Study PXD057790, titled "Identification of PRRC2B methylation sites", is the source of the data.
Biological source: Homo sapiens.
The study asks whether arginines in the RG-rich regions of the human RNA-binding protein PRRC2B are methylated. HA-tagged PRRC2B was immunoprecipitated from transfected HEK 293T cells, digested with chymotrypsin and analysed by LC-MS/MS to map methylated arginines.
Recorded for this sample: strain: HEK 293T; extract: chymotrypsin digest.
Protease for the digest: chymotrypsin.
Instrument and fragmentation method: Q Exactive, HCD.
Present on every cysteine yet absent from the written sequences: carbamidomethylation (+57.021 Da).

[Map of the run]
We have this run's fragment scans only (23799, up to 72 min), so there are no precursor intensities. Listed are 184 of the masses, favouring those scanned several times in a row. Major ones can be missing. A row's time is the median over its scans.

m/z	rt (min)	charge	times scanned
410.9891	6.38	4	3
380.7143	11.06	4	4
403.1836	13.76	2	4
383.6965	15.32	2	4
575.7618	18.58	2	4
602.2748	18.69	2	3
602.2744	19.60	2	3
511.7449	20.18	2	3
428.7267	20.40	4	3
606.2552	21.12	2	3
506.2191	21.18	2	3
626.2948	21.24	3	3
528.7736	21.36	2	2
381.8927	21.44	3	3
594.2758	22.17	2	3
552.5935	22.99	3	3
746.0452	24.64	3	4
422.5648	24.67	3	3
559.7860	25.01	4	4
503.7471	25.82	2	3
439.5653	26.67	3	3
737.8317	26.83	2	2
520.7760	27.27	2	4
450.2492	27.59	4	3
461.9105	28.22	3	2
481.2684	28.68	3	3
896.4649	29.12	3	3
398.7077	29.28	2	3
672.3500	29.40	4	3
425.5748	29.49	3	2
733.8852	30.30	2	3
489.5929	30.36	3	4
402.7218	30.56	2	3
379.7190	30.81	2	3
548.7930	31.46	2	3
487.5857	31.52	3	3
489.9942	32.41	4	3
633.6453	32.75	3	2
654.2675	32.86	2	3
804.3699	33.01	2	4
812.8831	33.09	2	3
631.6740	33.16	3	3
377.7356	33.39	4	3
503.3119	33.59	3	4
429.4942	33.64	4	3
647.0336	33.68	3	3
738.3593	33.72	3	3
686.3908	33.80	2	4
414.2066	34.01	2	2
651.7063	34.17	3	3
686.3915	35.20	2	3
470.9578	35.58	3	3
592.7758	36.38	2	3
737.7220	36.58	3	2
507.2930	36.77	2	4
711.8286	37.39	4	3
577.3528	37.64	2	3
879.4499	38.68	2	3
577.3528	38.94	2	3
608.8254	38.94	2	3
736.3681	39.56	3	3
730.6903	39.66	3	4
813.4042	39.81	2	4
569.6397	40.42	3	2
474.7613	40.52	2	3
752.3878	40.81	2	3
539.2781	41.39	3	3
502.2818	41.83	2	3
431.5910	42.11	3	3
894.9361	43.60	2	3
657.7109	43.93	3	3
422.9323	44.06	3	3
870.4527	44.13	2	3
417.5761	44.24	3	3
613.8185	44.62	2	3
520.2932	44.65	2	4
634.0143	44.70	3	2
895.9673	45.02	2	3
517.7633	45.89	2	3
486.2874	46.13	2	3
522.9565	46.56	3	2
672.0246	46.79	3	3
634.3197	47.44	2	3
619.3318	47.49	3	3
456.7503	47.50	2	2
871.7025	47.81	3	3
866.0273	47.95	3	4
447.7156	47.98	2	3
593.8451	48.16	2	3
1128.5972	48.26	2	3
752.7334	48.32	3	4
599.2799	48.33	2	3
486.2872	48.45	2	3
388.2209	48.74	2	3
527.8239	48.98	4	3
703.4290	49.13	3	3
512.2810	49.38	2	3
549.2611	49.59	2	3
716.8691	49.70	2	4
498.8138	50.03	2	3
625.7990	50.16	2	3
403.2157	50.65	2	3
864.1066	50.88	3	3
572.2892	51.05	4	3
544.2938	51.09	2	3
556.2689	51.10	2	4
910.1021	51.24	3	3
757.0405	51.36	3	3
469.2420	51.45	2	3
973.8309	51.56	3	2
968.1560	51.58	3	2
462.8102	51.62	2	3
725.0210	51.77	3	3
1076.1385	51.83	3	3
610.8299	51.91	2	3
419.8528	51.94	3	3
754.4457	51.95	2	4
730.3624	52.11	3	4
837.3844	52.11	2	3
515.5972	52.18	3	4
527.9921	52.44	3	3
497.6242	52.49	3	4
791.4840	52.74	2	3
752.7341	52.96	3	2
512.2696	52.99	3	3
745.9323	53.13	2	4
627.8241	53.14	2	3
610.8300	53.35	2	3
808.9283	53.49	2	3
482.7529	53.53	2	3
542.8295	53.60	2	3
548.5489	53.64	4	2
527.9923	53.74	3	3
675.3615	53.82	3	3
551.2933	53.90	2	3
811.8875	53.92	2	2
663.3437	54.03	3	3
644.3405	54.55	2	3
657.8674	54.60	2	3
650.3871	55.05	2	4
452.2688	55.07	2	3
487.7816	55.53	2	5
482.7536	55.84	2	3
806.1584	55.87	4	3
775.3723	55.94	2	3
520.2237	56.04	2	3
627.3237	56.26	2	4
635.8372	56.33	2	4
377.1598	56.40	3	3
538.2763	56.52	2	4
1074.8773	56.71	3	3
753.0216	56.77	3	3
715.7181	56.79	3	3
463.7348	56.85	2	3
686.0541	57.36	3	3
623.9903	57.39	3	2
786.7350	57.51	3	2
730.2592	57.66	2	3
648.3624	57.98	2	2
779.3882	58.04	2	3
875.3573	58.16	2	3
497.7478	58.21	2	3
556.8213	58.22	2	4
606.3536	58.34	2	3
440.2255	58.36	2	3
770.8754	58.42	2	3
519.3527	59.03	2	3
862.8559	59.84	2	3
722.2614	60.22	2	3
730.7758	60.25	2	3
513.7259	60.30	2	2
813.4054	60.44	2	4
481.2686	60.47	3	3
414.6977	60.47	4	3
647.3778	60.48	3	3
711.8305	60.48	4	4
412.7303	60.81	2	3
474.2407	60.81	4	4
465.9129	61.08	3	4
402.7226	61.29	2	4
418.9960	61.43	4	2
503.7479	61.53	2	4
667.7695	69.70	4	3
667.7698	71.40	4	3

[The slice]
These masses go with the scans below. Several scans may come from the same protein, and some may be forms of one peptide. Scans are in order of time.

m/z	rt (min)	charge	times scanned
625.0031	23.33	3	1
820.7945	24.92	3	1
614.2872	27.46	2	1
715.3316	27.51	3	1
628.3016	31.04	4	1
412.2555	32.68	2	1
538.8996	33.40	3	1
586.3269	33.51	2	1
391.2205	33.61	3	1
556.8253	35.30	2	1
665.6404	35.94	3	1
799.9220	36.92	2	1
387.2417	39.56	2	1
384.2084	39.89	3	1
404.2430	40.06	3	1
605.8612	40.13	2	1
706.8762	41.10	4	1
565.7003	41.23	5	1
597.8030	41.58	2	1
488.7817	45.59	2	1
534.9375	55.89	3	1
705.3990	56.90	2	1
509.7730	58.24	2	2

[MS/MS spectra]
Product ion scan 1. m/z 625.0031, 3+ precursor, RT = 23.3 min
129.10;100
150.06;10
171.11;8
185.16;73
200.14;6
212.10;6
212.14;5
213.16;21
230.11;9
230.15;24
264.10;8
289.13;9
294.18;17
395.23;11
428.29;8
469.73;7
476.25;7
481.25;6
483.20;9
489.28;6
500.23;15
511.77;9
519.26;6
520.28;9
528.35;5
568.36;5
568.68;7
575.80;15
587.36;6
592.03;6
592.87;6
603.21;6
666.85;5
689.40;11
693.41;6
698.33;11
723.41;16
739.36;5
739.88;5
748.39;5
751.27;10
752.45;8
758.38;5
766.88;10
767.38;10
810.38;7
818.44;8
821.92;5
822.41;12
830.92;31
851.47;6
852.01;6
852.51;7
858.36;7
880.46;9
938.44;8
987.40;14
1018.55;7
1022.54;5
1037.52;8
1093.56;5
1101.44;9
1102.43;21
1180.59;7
Plausible peptides: {"IVKSQHSGNAQVTQTKF": "almost certain"}
Source protein: ATP-dependent RNA helicase DDX1 (DDX1, Q92499)
Peak assignments:
185.16  a2
213.16  b2
294.18  y2
395.23  y3
428.29  b4
476.25  b9^2
481.25  internal-KSQH
511.77  b10^2
575.80  b11^2
666.85  b13-H2O^2
723.41  y6
739.88  b14^2
766.88  y14^2
767.38  y14^2 M+1
821.92  y15-H2O^2
822.41  y15-NH3^2
830.92  y15^2
851.47  y7
880.46  y16^2
1022.54  b10
1093.56  y10
1180.59  y11
Likely co-fragmented peptide: VAAKKTKKSLESINSRL, charge 3, m/z 625.05; its peaks: b2 171.11, y4 489.28, y6 689.40, y7 818.44, y9 1018.55

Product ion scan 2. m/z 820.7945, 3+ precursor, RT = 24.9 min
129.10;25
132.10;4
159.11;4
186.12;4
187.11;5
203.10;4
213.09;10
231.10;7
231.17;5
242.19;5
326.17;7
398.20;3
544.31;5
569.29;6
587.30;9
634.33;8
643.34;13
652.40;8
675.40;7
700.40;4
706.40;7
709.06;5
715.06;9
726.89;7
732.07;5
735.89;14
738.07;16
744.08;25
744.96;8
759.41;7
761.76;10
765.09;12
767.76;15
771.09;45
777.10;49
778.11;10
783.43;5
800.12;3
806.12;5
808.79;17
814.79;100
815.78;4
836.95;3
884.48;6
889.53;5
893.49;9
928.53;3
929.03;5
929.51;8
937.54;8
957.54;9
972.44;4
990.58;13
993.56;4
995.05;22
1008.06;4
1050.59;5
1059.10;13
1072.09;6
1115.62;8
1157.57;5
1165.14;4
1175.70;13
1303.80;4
Plausible peptides: {"ETLKDQQEGKKGKTTIKTGASVL": "almost certain"}
Source protein: ATP-dependent RNA helicase DDX1 (DDX1, Q92499)
Peak assignments:
132.10  y1
159.11  internal-SV-CO
186.12  internal-GK
187.11  internal-SV
203.10  a2
213.09  b2-H2O
231.10  b2
231.17  y2
242.19  internal-LK
326.17  b3-H2O
569.29  b5-H2O
587.30  b5
634.33  b11-H2O^2
643.34  b11^2
652.40  y13^2
675.40  y7
706.40  y20^3
726.89  b13-H2O^2
735.89  b13^2
744.96  y15^2
814.79  precursor-H2O^3
836.95  b15^2
884.48  b16-H2O^2
889.53  y9
893.49  b16^2
928.53  y18-H2O^2
929.03  y18-NH3^2
937.54  y18^2
957.54  b17^2
990.58  y10
995.05  y19^2
1008.06  b18^2
1050.59  y20-NH3^2
1059.10  y20^2
1072.09  b20^2
1115.62  b21^2
1157.57  b10
1165.14  b22^2
1175.70  y12
1303.80  y13

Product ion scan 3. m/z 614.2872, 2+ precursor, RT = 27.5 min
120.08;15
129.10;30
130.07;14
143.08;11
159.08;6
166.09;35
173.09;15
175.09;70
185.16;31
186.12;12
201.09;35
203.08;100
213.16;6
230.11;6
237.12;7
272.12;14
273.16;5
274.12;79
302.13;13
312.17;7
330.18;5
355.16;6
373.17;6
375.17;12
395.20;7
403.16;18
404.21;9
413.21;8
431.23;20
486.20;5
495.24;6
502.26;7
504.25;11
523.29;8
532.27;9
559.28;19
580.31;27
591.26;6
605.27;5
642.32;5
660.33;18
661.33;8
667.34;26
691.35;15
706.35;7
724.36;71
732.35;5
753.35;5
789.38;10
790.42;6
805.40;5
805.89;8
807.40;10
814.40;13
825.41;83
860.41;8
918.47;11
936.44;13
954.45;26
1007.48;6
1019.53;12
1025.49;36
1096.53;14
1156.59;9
Plausible peptides: {"MAAETGSGKTGAF": "almost certain"}
Source protein: ATP-dependent RNA helicase DDX1 (DDX1, Q92499)
Peak assignments:
120.08  imm F
143.08  internal-AA
159.08  internal-TG
166.09  y1
173.09  internal-AE-CO
175.09  a2
186.12  internal-GK
201.09  internal-AE
203.08  b2
230.11  internal-TGA
237.12  y2
272.12  internal-AAE
273.16  internal-SGK
274.12  b3
302.13  internal-AET
330.18  internal-GSGK
373.17  internal-AAET
375.17  a4
403.16  b4
404.21  y9-H2O^2
486.20  b5-H2O
504.25  y11-H2O^2
523.29  y5
580.31  y6
667.34  y7
706.35  y8-H2O
724.36  y8
807.40  y9-H2O
825.41  y9
936.44  y10-H2O
954.45  y10
1007.48  y11-H2O
1025.49  y11
1096.53  y12

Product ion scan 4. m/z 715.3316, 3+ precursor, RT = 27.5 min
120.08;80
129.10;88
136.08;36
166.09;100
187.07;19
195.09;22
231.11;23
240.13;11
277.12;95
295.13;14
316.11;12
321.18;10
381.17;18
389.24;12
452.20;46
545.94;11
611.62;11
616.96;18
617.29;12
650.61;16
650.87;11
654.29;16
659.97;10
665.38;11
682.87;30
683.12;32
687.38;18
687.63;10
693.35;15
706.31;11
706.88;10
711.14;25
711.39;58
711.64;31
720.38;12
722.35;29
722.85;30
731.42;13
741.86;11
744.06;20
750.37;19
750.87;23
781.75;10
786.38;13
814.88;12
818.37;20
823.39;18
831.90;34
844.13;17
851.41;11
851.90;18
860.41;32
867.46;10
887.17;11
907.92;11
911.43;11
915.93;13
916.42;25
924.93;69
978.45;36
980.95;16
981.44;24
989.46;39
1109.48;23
Plausible peptides: {"GGTGKKSHNKQFDNYGEEF with an M+1 precursor": "highly likely"}
Source protein: ATP-dependent RNA helicase DDX1 (DDX1, Q92499)
Peak assignments:
120.08  imm F
136.08  imm Y
166.09  y1
187.07  internal-GE
277.12  y2-H2O
295.13  y2
316.11  internal-GEE
693.35  b13^2
741.86  b14-NH3^2
750.37  b14^2
750.87  b14^2 M+1
823.39  b15-NH3^2
831.90  b15^2
851.41  b16-H2O^2
851.90  b16-NH3^2
860.41  b16^2
915.93  b17-H2O^2
916.42  b17-NH3^2
924.93  b17^2
980.95  b18-NH3^2
989.46  b18^2

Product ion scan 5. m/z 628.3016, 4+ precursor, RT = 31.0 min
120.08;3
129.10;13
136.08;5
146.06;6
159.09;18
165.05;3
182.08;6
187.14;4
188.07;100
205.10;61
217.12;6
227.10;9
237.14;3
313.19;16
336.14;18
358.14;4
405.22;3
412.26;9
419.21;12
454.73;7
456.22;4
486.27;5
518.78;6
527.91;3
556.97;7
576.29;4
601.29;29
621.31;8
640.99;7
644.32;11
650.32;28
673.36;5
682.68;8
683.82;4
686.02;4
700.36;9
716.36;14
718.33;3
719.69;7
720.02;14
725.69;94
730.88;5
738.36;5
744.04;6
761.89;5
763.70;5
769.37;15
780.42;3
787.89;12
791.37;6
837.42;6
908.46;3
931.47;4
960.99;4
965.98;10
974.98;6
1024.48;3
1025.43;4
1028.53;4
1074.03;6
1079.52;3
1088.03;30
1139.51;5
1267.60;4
Plausible peptides: {"IRTDDVHAKDNTRPGANSPEMW": "almost certain"}
Source protein: ATP-dependent RNA helicase DDX1 (DDX1, Q92499)
Peak assignments:
159.09  imm W
205.10  y1
227.10  internal-PE
237.14  internal-VH
336.14  y2
358.14  internal-PEM
419.21  b7^2
454.73  b8^2
486.27  b4
518.78  b9^2
576.29  b10^2
601.29  b5
621.31  b17^3
650.32  b18^3
682.68  b19^3
700.36  b6
725.69  b20^3
761.89  b13^2
769.37  b21^3
837.42  b7
908.46  b8
931.47  b17^2
965.98  b18-H2O^2
974.98  b18^2
1079.52  b20-NH3^2
1088.03  b20^2

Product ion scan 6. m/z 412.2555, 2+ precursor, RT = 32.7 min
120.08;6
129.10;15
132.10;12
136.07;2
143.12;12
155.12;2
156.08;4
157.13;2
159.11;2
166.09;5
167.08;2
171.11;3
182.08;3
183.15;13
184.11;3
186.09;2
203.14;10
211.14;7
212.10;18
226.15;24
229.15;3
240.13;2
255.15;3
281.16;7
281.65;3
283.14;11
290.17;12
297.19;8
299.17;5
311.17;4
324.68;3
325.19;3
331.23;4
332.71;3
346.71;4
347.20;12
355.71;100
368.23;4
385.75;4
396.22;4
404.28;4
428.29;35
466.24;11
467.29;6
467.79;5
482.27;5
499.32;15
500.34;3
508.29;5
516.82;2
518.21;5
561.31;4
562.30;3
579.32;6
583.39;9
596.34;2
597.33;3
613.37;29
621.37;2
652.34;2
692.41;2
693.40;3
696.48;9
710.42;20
Plausible peptides: {"LPNAPKAL": "almost certain"}
Source protein: ATP-dependent RNA helicase DDX1 (DDX1, Q92499)
Peak assignments:
132.10  y1
183.15  a2
184.11  internal-PN-CO
186.09  internal-NA
203.14  y2
211.14  b2
212.10  internal-PN
226.15  internal-PK
283.14  internal-PNA
297.19  a3
325.19  b3
331.23  y3
346.71  b7^2
347.20  y7-NH3^2
355.71  y7^2
368.23  a4
396.22  b4
428.29  y4
499.32  y5
508.29  internal-PNAPK
579.32  internal-PNAPKA
596.34  y6-NH3
613.37  y6
621.37  b6
692.41  b7
710.42  y7

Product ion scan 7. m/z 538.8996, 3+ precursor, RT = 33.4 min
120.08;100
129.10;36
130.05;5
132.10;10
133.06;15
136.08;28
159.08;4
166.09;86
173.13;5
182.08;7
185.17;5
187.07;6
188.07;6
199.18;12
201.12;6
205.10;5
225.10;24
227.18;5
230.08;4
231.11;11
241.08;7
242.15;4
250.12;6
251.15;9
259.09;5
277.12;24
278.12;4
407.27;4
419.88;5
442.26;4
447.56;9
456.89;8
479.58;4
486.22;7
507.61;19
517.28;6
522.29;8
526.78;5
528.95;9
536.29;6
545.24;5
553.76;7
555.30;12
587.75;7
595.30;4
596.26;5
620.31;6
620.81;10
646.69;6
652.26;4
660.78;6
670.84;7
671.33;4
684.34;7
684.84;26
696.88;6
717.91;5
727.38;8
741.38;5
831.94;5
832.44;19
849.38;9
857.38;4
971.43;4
Plausible peptides: {"SHNKQFDNYGEEF": "almost certain"}
Source protein: ATP-dependent RNA helicase DDX1 (DDX1, Q92499)
Peak assignments:
120.08  imm F
136.08  imm Y
159.08  internal-GE-CO
166.09  y1
187.07  internal-GE
225.10  b2
230.08  internal-DN
241.08  internal-EE-H2O
259.09  internal-EE
277.12  y2-H2O
486.22  b8^2
587.75  b10-NH3^2
595.30  b5
596.26  b10^2
652.26  b11-NH3^2
660.78  b11^2
857.38  b7
971.43  b8

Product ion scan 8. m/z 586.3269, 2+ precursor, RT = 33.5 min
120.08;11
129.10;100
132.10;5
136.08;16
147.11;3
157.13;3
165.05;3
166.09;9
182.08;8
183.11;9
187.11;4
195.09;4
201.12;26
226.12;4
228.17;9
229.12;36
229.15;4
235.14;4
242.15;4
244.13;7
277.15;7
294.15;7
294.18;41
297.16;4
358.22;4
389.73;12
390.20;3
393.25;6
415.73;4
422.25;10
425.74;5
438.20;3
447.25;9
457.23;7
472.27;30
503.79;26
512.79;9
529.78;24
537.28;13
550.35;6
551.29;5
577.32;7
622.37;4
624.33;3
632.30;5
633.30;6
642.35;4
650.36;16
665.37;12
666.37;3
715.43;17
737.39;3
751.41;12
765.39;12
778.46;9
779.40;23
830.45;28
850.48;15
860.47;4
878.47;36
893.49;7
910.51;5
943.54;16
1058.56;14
Plausible peptides: {"LDIDKGHVKF": "almost certain"}
Source protein: ATP-dependent RNA helicase DDX1 (DDX1, Q92499)
Peak assignments:
120.08  imm F
166.09  y1
195.09  internal-GH
201.12  a2
228.17  internal-VK
229.12  b2
244.13  internal-DK
277.15  y2-NH3
294.15  internal-GHV
294.18  y2
358.22  y6^2
390.20  b7^2
393.25  y3
415.73  y7^2
422.25  internal-KGHV
457.23  b4
472.27  y8^2
503.79  b9^2
529.78  y9^2
577.32  precursor-H2O^2
624.33  b6-H2O
642.35  b6
715.43  y6
751.41  a7
779.40  b7
830.45  y7
850.48  a8
860.47  b8-H2O
878.47  b8
943.54  y8
1058.56  y9

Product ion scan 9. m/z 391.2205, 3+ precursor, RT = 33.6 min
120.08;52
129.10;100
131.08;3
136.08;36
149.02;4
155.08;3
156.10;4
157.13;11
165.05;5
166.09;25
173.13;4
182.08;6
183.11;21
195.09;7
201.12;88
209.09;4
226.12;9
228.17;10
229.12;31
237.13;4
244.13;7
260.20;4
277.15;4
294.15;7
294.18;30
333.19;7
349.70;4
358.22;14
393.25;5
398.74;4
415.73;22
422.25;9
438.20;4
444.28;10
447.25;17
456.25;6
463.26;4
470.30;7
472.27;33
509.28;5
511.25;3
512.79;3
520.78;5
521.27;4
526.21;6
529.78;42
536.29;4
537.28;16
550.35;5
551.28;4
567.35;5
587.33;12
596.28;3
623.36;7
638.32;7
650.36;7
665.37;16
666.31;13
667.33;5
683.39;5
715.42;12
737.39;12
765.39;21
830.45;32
The same neutral mass as scan 8, in a different charge state and at about the same time. Shared peaks include scan 8's y2, y3, y6, y6^2, y7, y7^2, y8^2 and y9^2.
Plausible peptides: {"LDIDKGHVKF": "almost certain"}
Source protein: ATP-dependent RNA helicase DDX1 (DDX1, Q92499)
Peak assignments:
120.08  imm F
166.09  y1
195.09  internal-GH
201.12  a2
228.17  internal-VK
229.12  b2
237.13  internal-HV
244.13  internal-DK
277.15  y2-NH3
294.15  internal-GHV
294.18  y2
349.70  y6-NH3^2
358.22  y6^2
393.25  y3
415.73  y7^2
422.25  internal-KGHV
463.26  y8-H2O^2
472.27  y8^2
520.78  y9-H2O^2
521.27  y9-NH3^2
529.78  y9^2
587.33  y5
715.42  y6
830.45  y7

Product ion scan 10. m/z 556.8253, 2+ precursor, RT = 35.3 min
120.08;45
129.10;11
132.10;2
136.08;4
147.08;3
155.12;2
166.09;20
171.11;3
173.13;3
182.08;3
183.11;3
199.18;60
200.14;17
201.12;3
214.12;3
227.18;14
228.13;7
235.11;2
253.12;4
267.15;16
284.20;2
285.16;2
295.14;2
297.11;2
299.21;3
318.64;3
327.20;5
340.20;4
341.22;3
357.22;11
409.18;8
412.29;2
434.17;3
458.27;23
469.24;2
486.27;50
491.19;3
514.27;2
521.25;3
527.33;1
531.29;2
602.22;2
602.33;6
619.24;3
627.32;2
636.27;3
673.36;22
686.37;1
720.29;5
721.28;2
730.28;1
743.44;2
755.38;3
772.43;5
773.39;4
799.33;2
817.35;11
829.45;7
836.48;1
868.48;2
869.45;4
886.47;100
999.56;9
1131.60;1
Plausible peptides: {"IIGGVAARDQL": "almost certain"}
Source protein: ATP-dependent RNA helicase DDX1 (DDX1, Q92499)
Peak assignments:
132.10  y1
171.11  internal-IG
199.18  a2
214.12  internal-GGV
227.18  b2
228.13  internal-IGG
284.20  b3
285.16  internal-GGVA
327.20  internal-IGGV
341.22  b4
531.29  y4
602.33  y5
673.36  y6
772.43  y7
829.45  y8
869.45  y9-NH3
886.47  y9
999.56  y10

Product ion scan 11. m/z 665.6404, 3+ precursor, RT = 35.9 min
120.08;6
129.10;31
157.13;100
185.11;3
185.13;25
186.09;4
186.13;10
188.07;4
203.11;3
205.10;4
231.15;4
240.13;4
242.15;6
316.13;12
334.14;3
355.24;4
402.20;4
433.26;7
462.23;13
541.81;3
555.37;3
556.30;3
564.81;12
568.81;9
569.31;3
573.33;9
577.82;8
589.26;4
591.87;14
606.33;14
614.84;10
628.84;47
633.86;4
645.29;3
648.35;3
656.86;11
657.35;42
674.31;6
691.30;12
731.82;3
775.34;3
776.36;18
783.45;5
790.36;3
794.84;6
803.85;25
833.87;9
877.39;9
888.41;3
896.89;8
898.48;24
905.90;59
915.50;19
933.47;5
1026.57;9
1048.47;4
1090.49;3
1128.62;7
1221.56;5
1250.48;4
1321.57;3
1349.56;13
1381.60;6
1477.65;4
Plausible peptides: {"AIGSDGLCCQSREVKEW": "almost certain"}
Source protein: ATP-dependent RNA helicase DDX1 (DDX1, Q92499)
Peak assignments:
157.13  a2
185.13  b2
205.10  y1
242.15  b3
316.13  y2-H2O
334.14  y2
462.23  y3
691.30  y10^2
776.36  y12^2
833.87  y13^2
877.39  y14^2
896.89  y15-H2O^2
905.90  y15^2
1221.56  y9
1381.60  y10
1477.65  y11-NH3

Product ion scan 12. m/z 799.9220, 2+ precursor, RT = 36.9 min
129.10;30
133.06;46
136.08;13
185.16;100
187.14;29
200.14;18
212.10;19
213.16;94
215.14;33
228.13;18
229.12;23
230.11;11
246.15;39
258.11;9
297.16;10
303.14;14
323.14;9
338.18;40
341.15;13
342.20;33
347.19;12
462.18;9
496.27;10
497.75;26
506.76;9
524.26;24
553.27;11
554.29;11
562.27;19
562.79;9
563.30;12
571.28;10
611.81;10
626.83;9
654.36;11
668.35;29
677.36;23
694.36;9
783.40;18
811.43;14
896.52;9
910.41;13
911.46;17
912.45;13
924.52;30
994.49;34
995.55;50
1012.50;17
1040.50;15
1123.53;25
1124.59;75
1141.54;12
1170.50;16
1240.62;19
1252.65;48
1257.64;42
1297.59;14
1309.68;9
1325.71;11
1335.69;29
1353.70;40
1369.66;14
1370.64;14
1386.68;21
Plausible peptides: {"IVEPSRELAEQTLN": "almost certain"}
Source protein: ATP-dependent RNA helicase DDX1 (DDX1, Q92499)
Peak assignments:
133.06  y1
185.16  a2
187.14  internal-TL-CO
212.10  internal-QT-H2O
213.16  b2
215.14  internal-TL
228.13  y2-H2O
229.12  y2-NH3
230.11  internal-QT
246.15  y2
258.11  internal-EQ
342.20  b3
347.19  y3
554.29  b10-NH3^2
626.83  b11^2
654.36  internal-PSRELA
668.35  b12-H2O^2
677.36  b12^2
811.43  b7
896.52  a8
924.52  b8
995.55  b9
1124.59  b10
1240.62  y11-NH3
1252.65  b11
1257.64  y11
1325.71  a12
1335.69  b12-H2O
1353.70  b12
1369.66  y12-NH3
1386.68  y12

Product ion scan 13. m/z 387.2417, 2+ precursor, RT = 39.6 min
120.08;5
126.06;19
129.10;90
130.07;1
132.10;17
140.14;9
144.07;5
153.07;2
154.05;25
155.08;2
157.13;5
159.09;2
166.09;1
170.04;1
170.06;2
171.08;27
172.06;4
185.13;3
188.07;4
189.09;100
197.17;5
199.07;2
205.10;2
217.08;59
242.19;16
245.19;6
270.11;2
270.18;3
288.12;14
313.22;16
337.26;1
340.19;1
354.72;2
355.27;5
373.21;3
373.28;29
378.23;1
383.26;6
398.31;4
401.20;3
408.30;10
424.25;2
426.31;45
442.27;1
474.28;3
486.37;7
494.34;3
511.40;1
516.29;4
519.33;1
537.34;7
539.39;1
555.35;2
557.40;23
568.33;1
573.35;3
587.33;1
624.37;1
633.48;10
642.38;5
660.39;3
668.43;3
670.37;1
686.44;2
Plausible peptides: {"SEAIKIL": "highly likely"}
Source protein: ATP-dependent RNA helicase DDX1 (DDX1, Q92499)
Peak assignments:
132.10  y1
157.13  internal-AI-CO
185.13  internal-AI
189.09  a2
199.07  b2-H2O
217.08  b2
242.19  internal-IK
245.19  y2
270.11  b3-H2O
288.12  b3
313.22  internal-AIK
355.27  y3-H2O
373.28  y3
378.23  precursor-H2O^2
401.20  b4
426.31  internal-AIKI
442.27  internal-EAIK
486.37  y4
557.40  y5
624.37  b6-H2O
642.38  b6
668.43  y6-H2O
686.44  y6

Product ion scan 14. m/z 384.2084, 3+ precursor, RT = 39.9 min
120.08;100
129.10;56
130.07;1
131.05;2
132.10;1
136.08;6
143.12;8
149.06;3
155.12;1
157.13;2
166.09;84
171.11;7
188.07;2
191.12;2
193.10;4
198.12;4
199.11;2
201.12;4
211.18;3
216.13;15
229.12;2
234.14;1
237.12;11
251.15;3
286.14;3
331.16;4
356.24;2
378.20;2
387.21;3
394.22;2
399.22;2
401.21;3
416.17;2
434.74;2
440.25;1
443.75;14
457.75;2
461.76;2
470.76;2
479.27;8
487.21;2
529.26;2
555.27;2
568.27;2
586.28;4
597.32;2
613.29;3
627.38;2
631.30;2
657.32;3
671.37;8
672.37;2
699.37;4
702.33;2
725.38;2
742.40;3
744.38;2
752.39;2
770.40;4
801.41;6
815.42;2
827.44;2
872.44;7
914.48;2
Plausible peptides: {"SKN[+0.9840]GKDLGLAF": "almost certain"}
Source protein: ATP-dependent RNA helicase DDX1 (DDX1, Q92499)
Peak assignments:
120.08  imm F
143.12  internal-LG-CO
166.09  y1
171.11  internal-LG
198.12  b2-H2O
199.11  b2-NH3
201.12  internal-DL-CO
216.13  b2
229.12  internal-DL
237.12  y2
286.14  internal-DLG
331.16  b3
378.20  precursor-H2O^3
399.22  internal-DLGL
401.21  b8^2
416.17  internal-N[+0.9840]GKD
457.75  b9^2
613.29  b6-H2O
631.30  b6
744.38  b7
801.41  b8

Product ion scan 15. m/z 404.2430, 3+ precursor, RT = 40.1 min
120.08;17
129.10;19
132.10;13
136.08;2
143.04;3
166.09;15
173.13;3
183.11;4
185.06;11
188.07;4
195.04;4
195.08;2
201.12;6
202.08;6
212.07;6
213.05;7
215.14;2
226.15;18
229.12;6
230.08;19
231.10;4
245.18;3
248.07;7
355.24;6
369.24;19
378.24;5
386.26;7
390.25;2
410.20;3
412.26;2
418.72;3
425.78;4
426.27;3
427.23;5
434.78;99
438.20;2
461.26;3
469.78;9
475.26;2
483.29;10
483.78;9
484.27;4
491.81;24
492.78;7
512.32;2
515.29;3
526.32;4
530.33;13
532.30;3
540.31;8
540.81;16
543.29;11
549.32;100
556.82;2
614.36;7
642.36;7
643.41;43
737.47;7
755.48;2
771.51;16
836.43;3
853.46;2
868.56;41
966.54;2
Plausible peptides: {"IDNPKLRELL": "almost certain"}
Source protein: ATP-dependent RNA helicase DDX1 (DDX1, Q92499)
Peak assignments:
132.10  y1
201.12  a2
202.08  internal-DN-CO
226.15  internal-PK
229.12  b2
230.08  internal-DN
245.18  y2
386.26  y6^2
425.78  y7-H2O^2
426.27  y7-NH3^2
434.78  y7^2
475.26  b8-NH3^2
483.29  y8-NH3^2
491.81  y8^2
512.32  y4-H2O
530.33  y4
540.31  b9^2
540.81  y9-NH3^2
549.32  y9^2
643.41  y5
737.47  internal-PKLREL
771.51  y6
868.56  y7
966.54  b8

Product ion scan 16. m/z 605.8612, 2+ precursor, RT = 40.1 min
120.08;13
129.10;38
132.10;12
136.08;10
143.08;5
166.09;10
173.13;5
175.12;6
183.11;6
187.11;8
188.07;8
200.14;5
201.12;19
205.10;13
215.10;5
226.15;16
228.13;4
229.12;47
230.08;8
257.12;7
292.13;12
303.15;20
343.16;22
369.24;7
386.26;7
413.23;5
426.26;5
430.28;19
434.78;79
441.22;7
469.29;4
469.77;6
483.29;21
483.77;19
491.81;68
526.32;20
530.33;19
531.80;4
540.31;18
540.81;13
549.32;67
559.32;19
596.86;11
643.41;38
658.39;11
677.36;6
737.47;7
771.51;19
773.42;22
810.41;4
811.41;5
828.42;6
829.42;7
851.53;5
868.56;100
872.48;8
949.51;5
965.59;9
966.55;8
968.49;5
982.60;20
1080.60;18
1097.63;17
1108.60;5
The same neutral mass as scan 15, at another charge and at about the same time. Shared peaks include that scan's y4, y5, y6, y6^2, y7, y7^2, y8^2 and y9^2.
Plausible peptides: {"IDNPKLRELL": "almost certain"}
Source protein: ATP-dependent RNA helicase DDX1 (DDX1, Q92499)
Peak assignments:
132.10  y1
201.12  a2
226.15  internal-PK
229.12  b2
230.08  internal-DN
343.16  b3
386.26  y6^2
434.78  y7^2
483.29  y8-NH3^2
483.77  b8^2
491.81  y8^2
530.33  y4
531.80  b9-NH3^2
540.31  b9^2
540.81  y9-NH3^2
549.32  y9^2
596.86  precursor-H2O^2
643.41  y5
737.47  internal-PKLREL
771.51  y6
851.53  y7-NH3
868.56  y7
949.51  b8-NH3
982.60  y8
1080.60  y9-NH3
1097.63  y9

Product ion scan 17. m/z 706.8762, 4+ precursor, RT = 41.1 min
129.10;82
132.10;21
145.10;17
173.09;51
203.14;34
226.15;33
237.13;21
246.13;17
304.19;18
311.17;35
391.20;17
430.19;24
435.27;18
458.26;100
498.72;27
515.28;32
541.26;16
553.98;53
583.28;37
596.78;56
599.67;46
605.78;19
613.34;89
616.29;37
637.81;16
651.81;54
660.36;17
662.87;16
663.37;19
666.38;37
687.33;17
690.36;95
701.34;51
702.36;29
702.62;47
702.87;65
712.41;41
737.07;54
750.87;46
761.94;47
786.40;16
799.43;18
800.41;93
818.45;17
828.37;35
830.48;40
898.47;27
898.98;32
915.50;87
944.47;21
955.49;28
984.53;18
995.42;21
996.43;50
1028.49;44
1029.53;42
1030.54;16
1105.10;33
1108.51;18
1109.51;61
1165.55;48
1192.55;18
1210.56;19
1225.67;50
Plausible peptides: {"KGEDSVPDTVHHVVVPVNPKTDRLW": "almost certain"}
Source protein: ATP-dependent RNA helicase DDX1 (DDX1, Q92499)
Peak assignments:
226.15  internal-PK
237.13  internal-VH
311.17  internal-PVN
430.19  b4
435.27  internal-HVVV
458.26  y7^2
515.28  y8^2
553.98  y14^3
583.28  b11^2
599.67  y15^3
613.34  y10^2
616.29  b6
651.81  b12^2
662.87  y11^2
663.37  y11^2 M+1
666.38  y17^3
690.36  y5
701.34  b13^2
702.62  precursor-NH3^4
702.87  precursor-NH3^4 M+1
712.41  y12^2
737.07  y19^3
750.87  b14^2
761.94  y13^2
800.41  b15^2
818.45  y6
828.37  b8
898.47  b17^2
898.98  b17^2 M+1
915.50  y7
955.49  b18^2
1028.49  b10
1105.10  y19^2
1165.55  b11
1225.67  y10

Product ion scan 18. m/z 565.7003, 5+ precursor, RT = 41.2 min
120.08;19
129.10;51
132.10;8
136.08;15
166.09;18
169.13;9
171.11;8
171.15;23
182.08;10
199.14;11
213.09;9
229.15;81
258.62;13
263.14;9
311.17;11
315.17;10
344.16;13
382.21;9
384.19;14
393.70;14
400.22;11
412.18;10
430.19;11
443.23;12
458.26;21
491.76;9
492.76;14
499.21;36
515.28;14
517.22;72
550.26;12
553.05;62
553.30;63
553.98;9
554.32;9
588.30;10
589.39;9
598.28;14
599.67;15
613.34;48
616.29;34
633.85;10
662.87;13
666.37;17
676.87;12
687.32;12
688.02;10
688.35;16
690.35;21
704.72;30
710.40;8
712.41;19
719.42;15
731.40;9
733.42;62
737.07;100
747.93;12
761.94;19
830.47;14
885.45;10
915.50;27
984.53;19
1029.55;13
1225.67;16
Same neutral mass as scan 17, in a different charge state and at about the same time. The peaks in common include scan 17's y10^2, y11^2, y12^2, y13^2, y14^3, y15^3, y17^3 and y19^3.
Plausible peptides: {"KGEDSVPDTVHHVVVPVNPKTDRLW": "almost certain"}
Source protein: ATP-dependent RNA helicase DDX1 (DDX1, Q92499)
Peak assignments:
171.15  internal-VV-CO
199.14  internal-VV
213.09  internal-PD
311.17  internal-PVN
315.17  b3
412.18  b4-H2O
458.26  y7^2
499.21  b5-H2O
515.28  y8^2
517.22  b5
550.26  internal-PDTVH
553.98  y14^3
588.30  a6
598.28  b6-H2O
599.67  y15^3
613.34  y10^2
616.29  b6
662.87  y11^2
666.37  y17^3
687.32  internal-PDTVHH
690.35  y5
704.72  y18^3
712.41  y12^2
737.07  y19^3
761.94  y13^2
830.47  y14^2
915.50  y7
1029.55  y8
1225.67  y10

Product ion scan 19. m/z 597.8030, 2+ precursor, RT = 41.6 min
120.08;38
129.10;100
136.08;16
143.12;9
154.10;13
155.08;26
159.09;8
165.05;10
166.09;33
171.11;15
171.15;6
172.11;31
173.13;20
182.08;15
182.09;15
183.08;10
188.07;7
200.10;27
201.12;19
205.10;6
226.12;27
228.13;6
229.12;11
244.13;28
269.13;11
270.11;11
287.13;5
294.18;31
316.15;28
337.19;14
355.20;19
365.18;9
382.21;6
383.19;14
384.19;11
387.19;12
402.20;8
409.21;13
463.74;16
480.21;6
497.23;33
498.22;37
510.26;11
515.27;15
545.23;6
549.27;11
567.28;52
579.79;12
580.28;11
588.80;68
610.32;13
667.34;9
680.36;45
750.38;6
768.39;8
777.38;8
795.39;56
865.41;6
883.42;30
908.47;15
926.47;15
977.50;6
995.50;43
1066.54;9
Plausible peptides: {"QASLDLGTDKF": "almost certain"}
Source protein: ATP-dependent RNA helicase DDX1 (DDX1, Q92499)
Peak assignments:
120.08  imm F
143.12  internal-LG-CO
166.09  y1
171.11  internal-LG
172.11  a2
173.13  internal-SL-CO
182.09  b2-H2O
183.08  b2-NH3
200.10  b2
201.12  internal-SL
229.12  internal-LD
244.13  internal-DK
269.13  b3-H2O
270.11  b3-NH3
287.13  b3
294.18  y2
316.15  internal-SLD
382.21  b4-H2O
383.19  b4-NH3
387.19  internal-ASLD
402.20  internal-GTDK
409.21  y3
497.23  b5-H2O
498.22  b5-NH3
510.26  y4
515.27  b10^2
549.27  y5-H2O
567.28  y5
588.80  precursor-H2O^2
610.32  b6-H2O
667.34  b7-H2O
680.36  y6
768.39  b8-H2O
777.38  y7-H2O
795.39  y7
883.42  b9-H2O
908.47  y8
977.50  y9-H2O
995.50  y9
1066.54  y10

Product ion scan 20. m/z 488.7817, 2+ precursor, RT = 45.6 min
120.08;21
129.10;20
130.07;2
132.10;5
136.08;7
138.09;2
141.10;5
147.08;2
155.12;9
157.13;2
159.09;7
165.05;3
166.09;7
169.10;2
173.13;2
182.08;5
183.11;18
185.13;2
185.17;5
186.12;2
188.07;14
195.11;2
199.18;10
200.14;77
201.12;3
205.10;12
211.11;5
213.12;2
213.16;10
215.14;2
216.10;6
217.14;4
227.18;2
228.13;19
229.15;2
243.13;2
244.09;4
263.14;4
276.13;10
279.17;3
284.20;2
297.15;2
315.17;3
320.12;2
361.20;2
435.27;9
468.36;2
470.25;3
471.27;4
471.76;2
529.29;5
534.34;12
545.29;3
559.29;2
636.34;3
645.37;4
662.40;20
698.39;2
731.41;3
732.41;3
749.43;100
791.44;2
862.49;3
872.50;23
Plausible peptides: {"NLSQVRFL": "almost certain"}
Source protein: ATP-dependent RNA helicase DDX1 (DDX1, Q92499)
Peak assignments:
120.08  imm F
132.10  y1
173.13  internal-LS-CO
183.11  internal-LS-H2O
200.14  a2
201.12  internal-LS
211.11  b2-NH3
216.10  internal-SQ
228.13  b2
279.17  y2
297.15  b3-H2O
315.17  b3
435.27  y3
471.27  internal-SQVR
534.34  y4
645.37  y5-NH3
662.40  y5
698.39  b6
732.41  y6-NH3
749.43  y6

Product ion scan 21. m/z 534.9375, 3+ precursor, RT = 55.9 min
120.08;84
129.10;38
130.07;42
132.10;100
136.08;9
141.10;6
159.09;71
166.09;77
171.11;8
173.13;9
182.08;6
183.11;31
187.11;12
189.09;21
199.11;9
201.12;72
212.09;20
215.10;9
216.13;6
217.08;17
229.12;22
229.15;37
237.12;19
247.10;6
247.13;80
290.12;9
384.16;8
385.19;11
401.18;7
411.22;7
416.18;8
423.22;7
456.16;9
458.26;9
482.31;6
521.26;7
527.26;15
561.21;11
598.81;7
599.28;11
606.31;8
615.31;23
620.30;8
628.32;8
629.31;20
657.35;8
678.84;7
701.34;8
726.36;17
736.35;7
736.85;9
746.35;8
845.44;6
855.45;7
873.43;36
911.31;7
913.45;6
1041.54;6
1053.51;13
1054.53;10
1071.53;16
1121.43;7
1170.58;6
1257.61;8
Plausible peptides: {"SEKIMHFPTWVDL": "almost certain"}
Source protein: ATP-dependent RNA helicase DDX1 (DDX1, Q92499)
Peak assignments:
120.08  imm F
132.10  y1
159.09  imm W
171.11  internal-PT-CO
187.11  internal-VD-CO
189.09  a2
199.11  internal-PT
215.10  internal-VD
217.08  b2
229.12  y2-H2O
247.13  y2
385.19  internal-PTW
401.18  internal-WVD
416.18  internal-MHF
458.26  b4
527.26  b9-H2O^2
599.28  internal-PTWVD
615.31  y5-H2O
620.30  b10-H2O^2
629.31  b10^2
678.84  b11^2
726.36  b6
736.35  b12^2
736.85  b12^2 M+1
845.44  a7
873.43  b7
1071.53  b9
1257.61  b10

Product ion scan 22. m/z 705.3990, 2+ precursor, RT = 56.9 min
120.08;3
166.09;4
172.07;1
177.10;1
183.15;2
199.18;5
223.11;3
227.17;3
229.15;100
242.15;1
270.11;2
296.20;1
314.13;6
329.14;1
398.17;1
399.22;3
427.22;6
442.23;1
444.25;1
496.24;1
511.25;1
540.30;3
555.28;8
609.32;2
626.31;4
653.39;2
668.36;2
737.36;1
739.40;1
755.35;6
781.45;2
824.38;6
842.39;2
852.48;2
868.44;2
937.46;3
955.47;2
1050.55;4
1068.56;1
Plausible peptides: {"LPTDIQAESIPLI": "more likely than not", "PTDIQAESIPLIL": "less likely"}
Different peptides fit this precursor.
Peak assignments, taking the likeliest candidate:
183.15  a2
227.17  y2-H2O
399.22  a4
427.22  b4
540.30  b5
653.39  y6-H2O
668.36  b6
739.40  b7
852.48  y8-H2O
868.44  b8
937.46  b9-H2O
955.47  b9
1050.55  b10-H2O
1068.56  b10

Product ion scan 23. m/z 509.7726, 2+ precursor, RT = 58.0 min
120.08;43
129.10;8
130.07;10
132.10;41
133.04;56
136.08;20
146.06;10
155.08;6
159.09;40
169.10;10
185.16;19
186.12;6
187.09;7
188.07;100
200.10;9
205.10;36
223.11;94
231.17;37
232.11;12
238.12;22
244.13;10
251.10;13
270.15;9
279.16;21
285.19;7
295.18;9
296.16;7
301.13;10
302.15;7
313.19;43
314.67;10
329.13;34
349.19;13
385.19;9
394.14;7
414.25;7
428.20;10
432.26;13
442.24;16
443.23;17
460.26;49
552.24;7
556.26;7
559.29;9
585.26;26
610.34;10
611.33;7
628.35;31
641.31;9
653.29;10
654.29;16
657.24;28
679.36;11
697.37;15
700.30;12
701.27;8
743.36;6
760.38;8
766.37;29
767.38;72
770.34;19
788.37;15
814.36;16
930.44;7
Plausible peptides: {"QALFPACVL": "almost certain"}
Source protein: ATP-dependent RNA helicase DDX1 (DDX1, Q92499)
Peak assignments:
120.08  imm F
132.10  y1
133.04  imm C(cam)
200.10  b2
231.17  y2
285.19  a3
295.18  b3-H2O
296.16  b3-NH3
313.19  b3
329.13  internal-PAC
428.20  internal-PACV
432.26  a4
442.24  b4-H2O
443.23  b4-NH3
460.26  b4
559.29  y5
610.34  b6-H2O
628.35  b6
760.38  a7
788.37  b7

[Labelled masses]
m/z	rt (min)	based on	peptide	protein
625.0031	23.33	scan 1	IVKSQHSGNAQVTQTKF	DDX1
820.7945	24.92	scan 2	ETLKDQQEGKKGKTTIKTGASVL	DDX1
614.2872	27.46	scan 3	MAAETGSGKTGAF	DDX1
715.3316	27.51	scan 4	GGTGKKSHNKQFDNYGEEF with an M+1 precursor	DDX1
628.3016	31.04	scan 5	IRTDDVHAKDNTRPGANSPEMW	DDX1
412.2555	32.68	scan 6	LPNAPKAL	DDX1
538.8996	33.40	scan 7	SHNKQFDNYGEEF	DDX1
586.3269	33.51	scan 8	LDIDKGHVKF	DDX1
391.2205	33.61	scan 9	LDIDKGHVKF	DDX1
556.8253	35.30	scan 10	IIGGVAARDQL	DDX1
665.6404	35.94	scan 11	AIGSDGLCCQSREVKEW	DDX1
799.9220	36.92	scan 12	IVEPSRELAEQTLN	DDX1
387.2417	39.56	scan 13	SEAIKIL	DDX1
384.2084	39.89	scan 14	SKN[+0.9840]GKDLGLAF	DDX1
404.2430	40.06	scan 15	IDNPKLRELL	DDX1
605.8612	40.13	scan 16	IDNPKLRELL	DDX1
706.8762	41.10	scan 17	KGEDSVPDTVHHVVVPVNPKTDRLW	DDX1
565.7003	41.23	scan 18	KGEDSVPDTVHHVVVPVNPKTDRLW	DDX1
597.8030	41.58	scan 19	QASLDLGTDKF	DDX1
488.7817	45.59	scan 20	NLSQVRFL	DDX1
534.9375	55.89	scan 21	SEKIMHFPTWVDL	DDX1
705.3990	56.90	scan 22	LPTDIQAESIPLI (uncertain)	-
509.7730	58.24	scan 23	QALFPACVL	DDX1

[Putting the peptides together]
- Scans 1, 2, 3, 4, 5, 6, 7, 8, 9, 10, 11, 12, 13, 14, 15, 16, 17, 18, 19, 20, 21 and 23: 19 peptides of ATP-dependent RNA helicase DDX1 (DDX1, Q92499). These scans cover residues 44-56, 66-88, 103-119, 153-163, 168-186, 196-216, 225-233, 266-304, 313-333, 360-367, 419-456 and 464-492 of its 740 residues.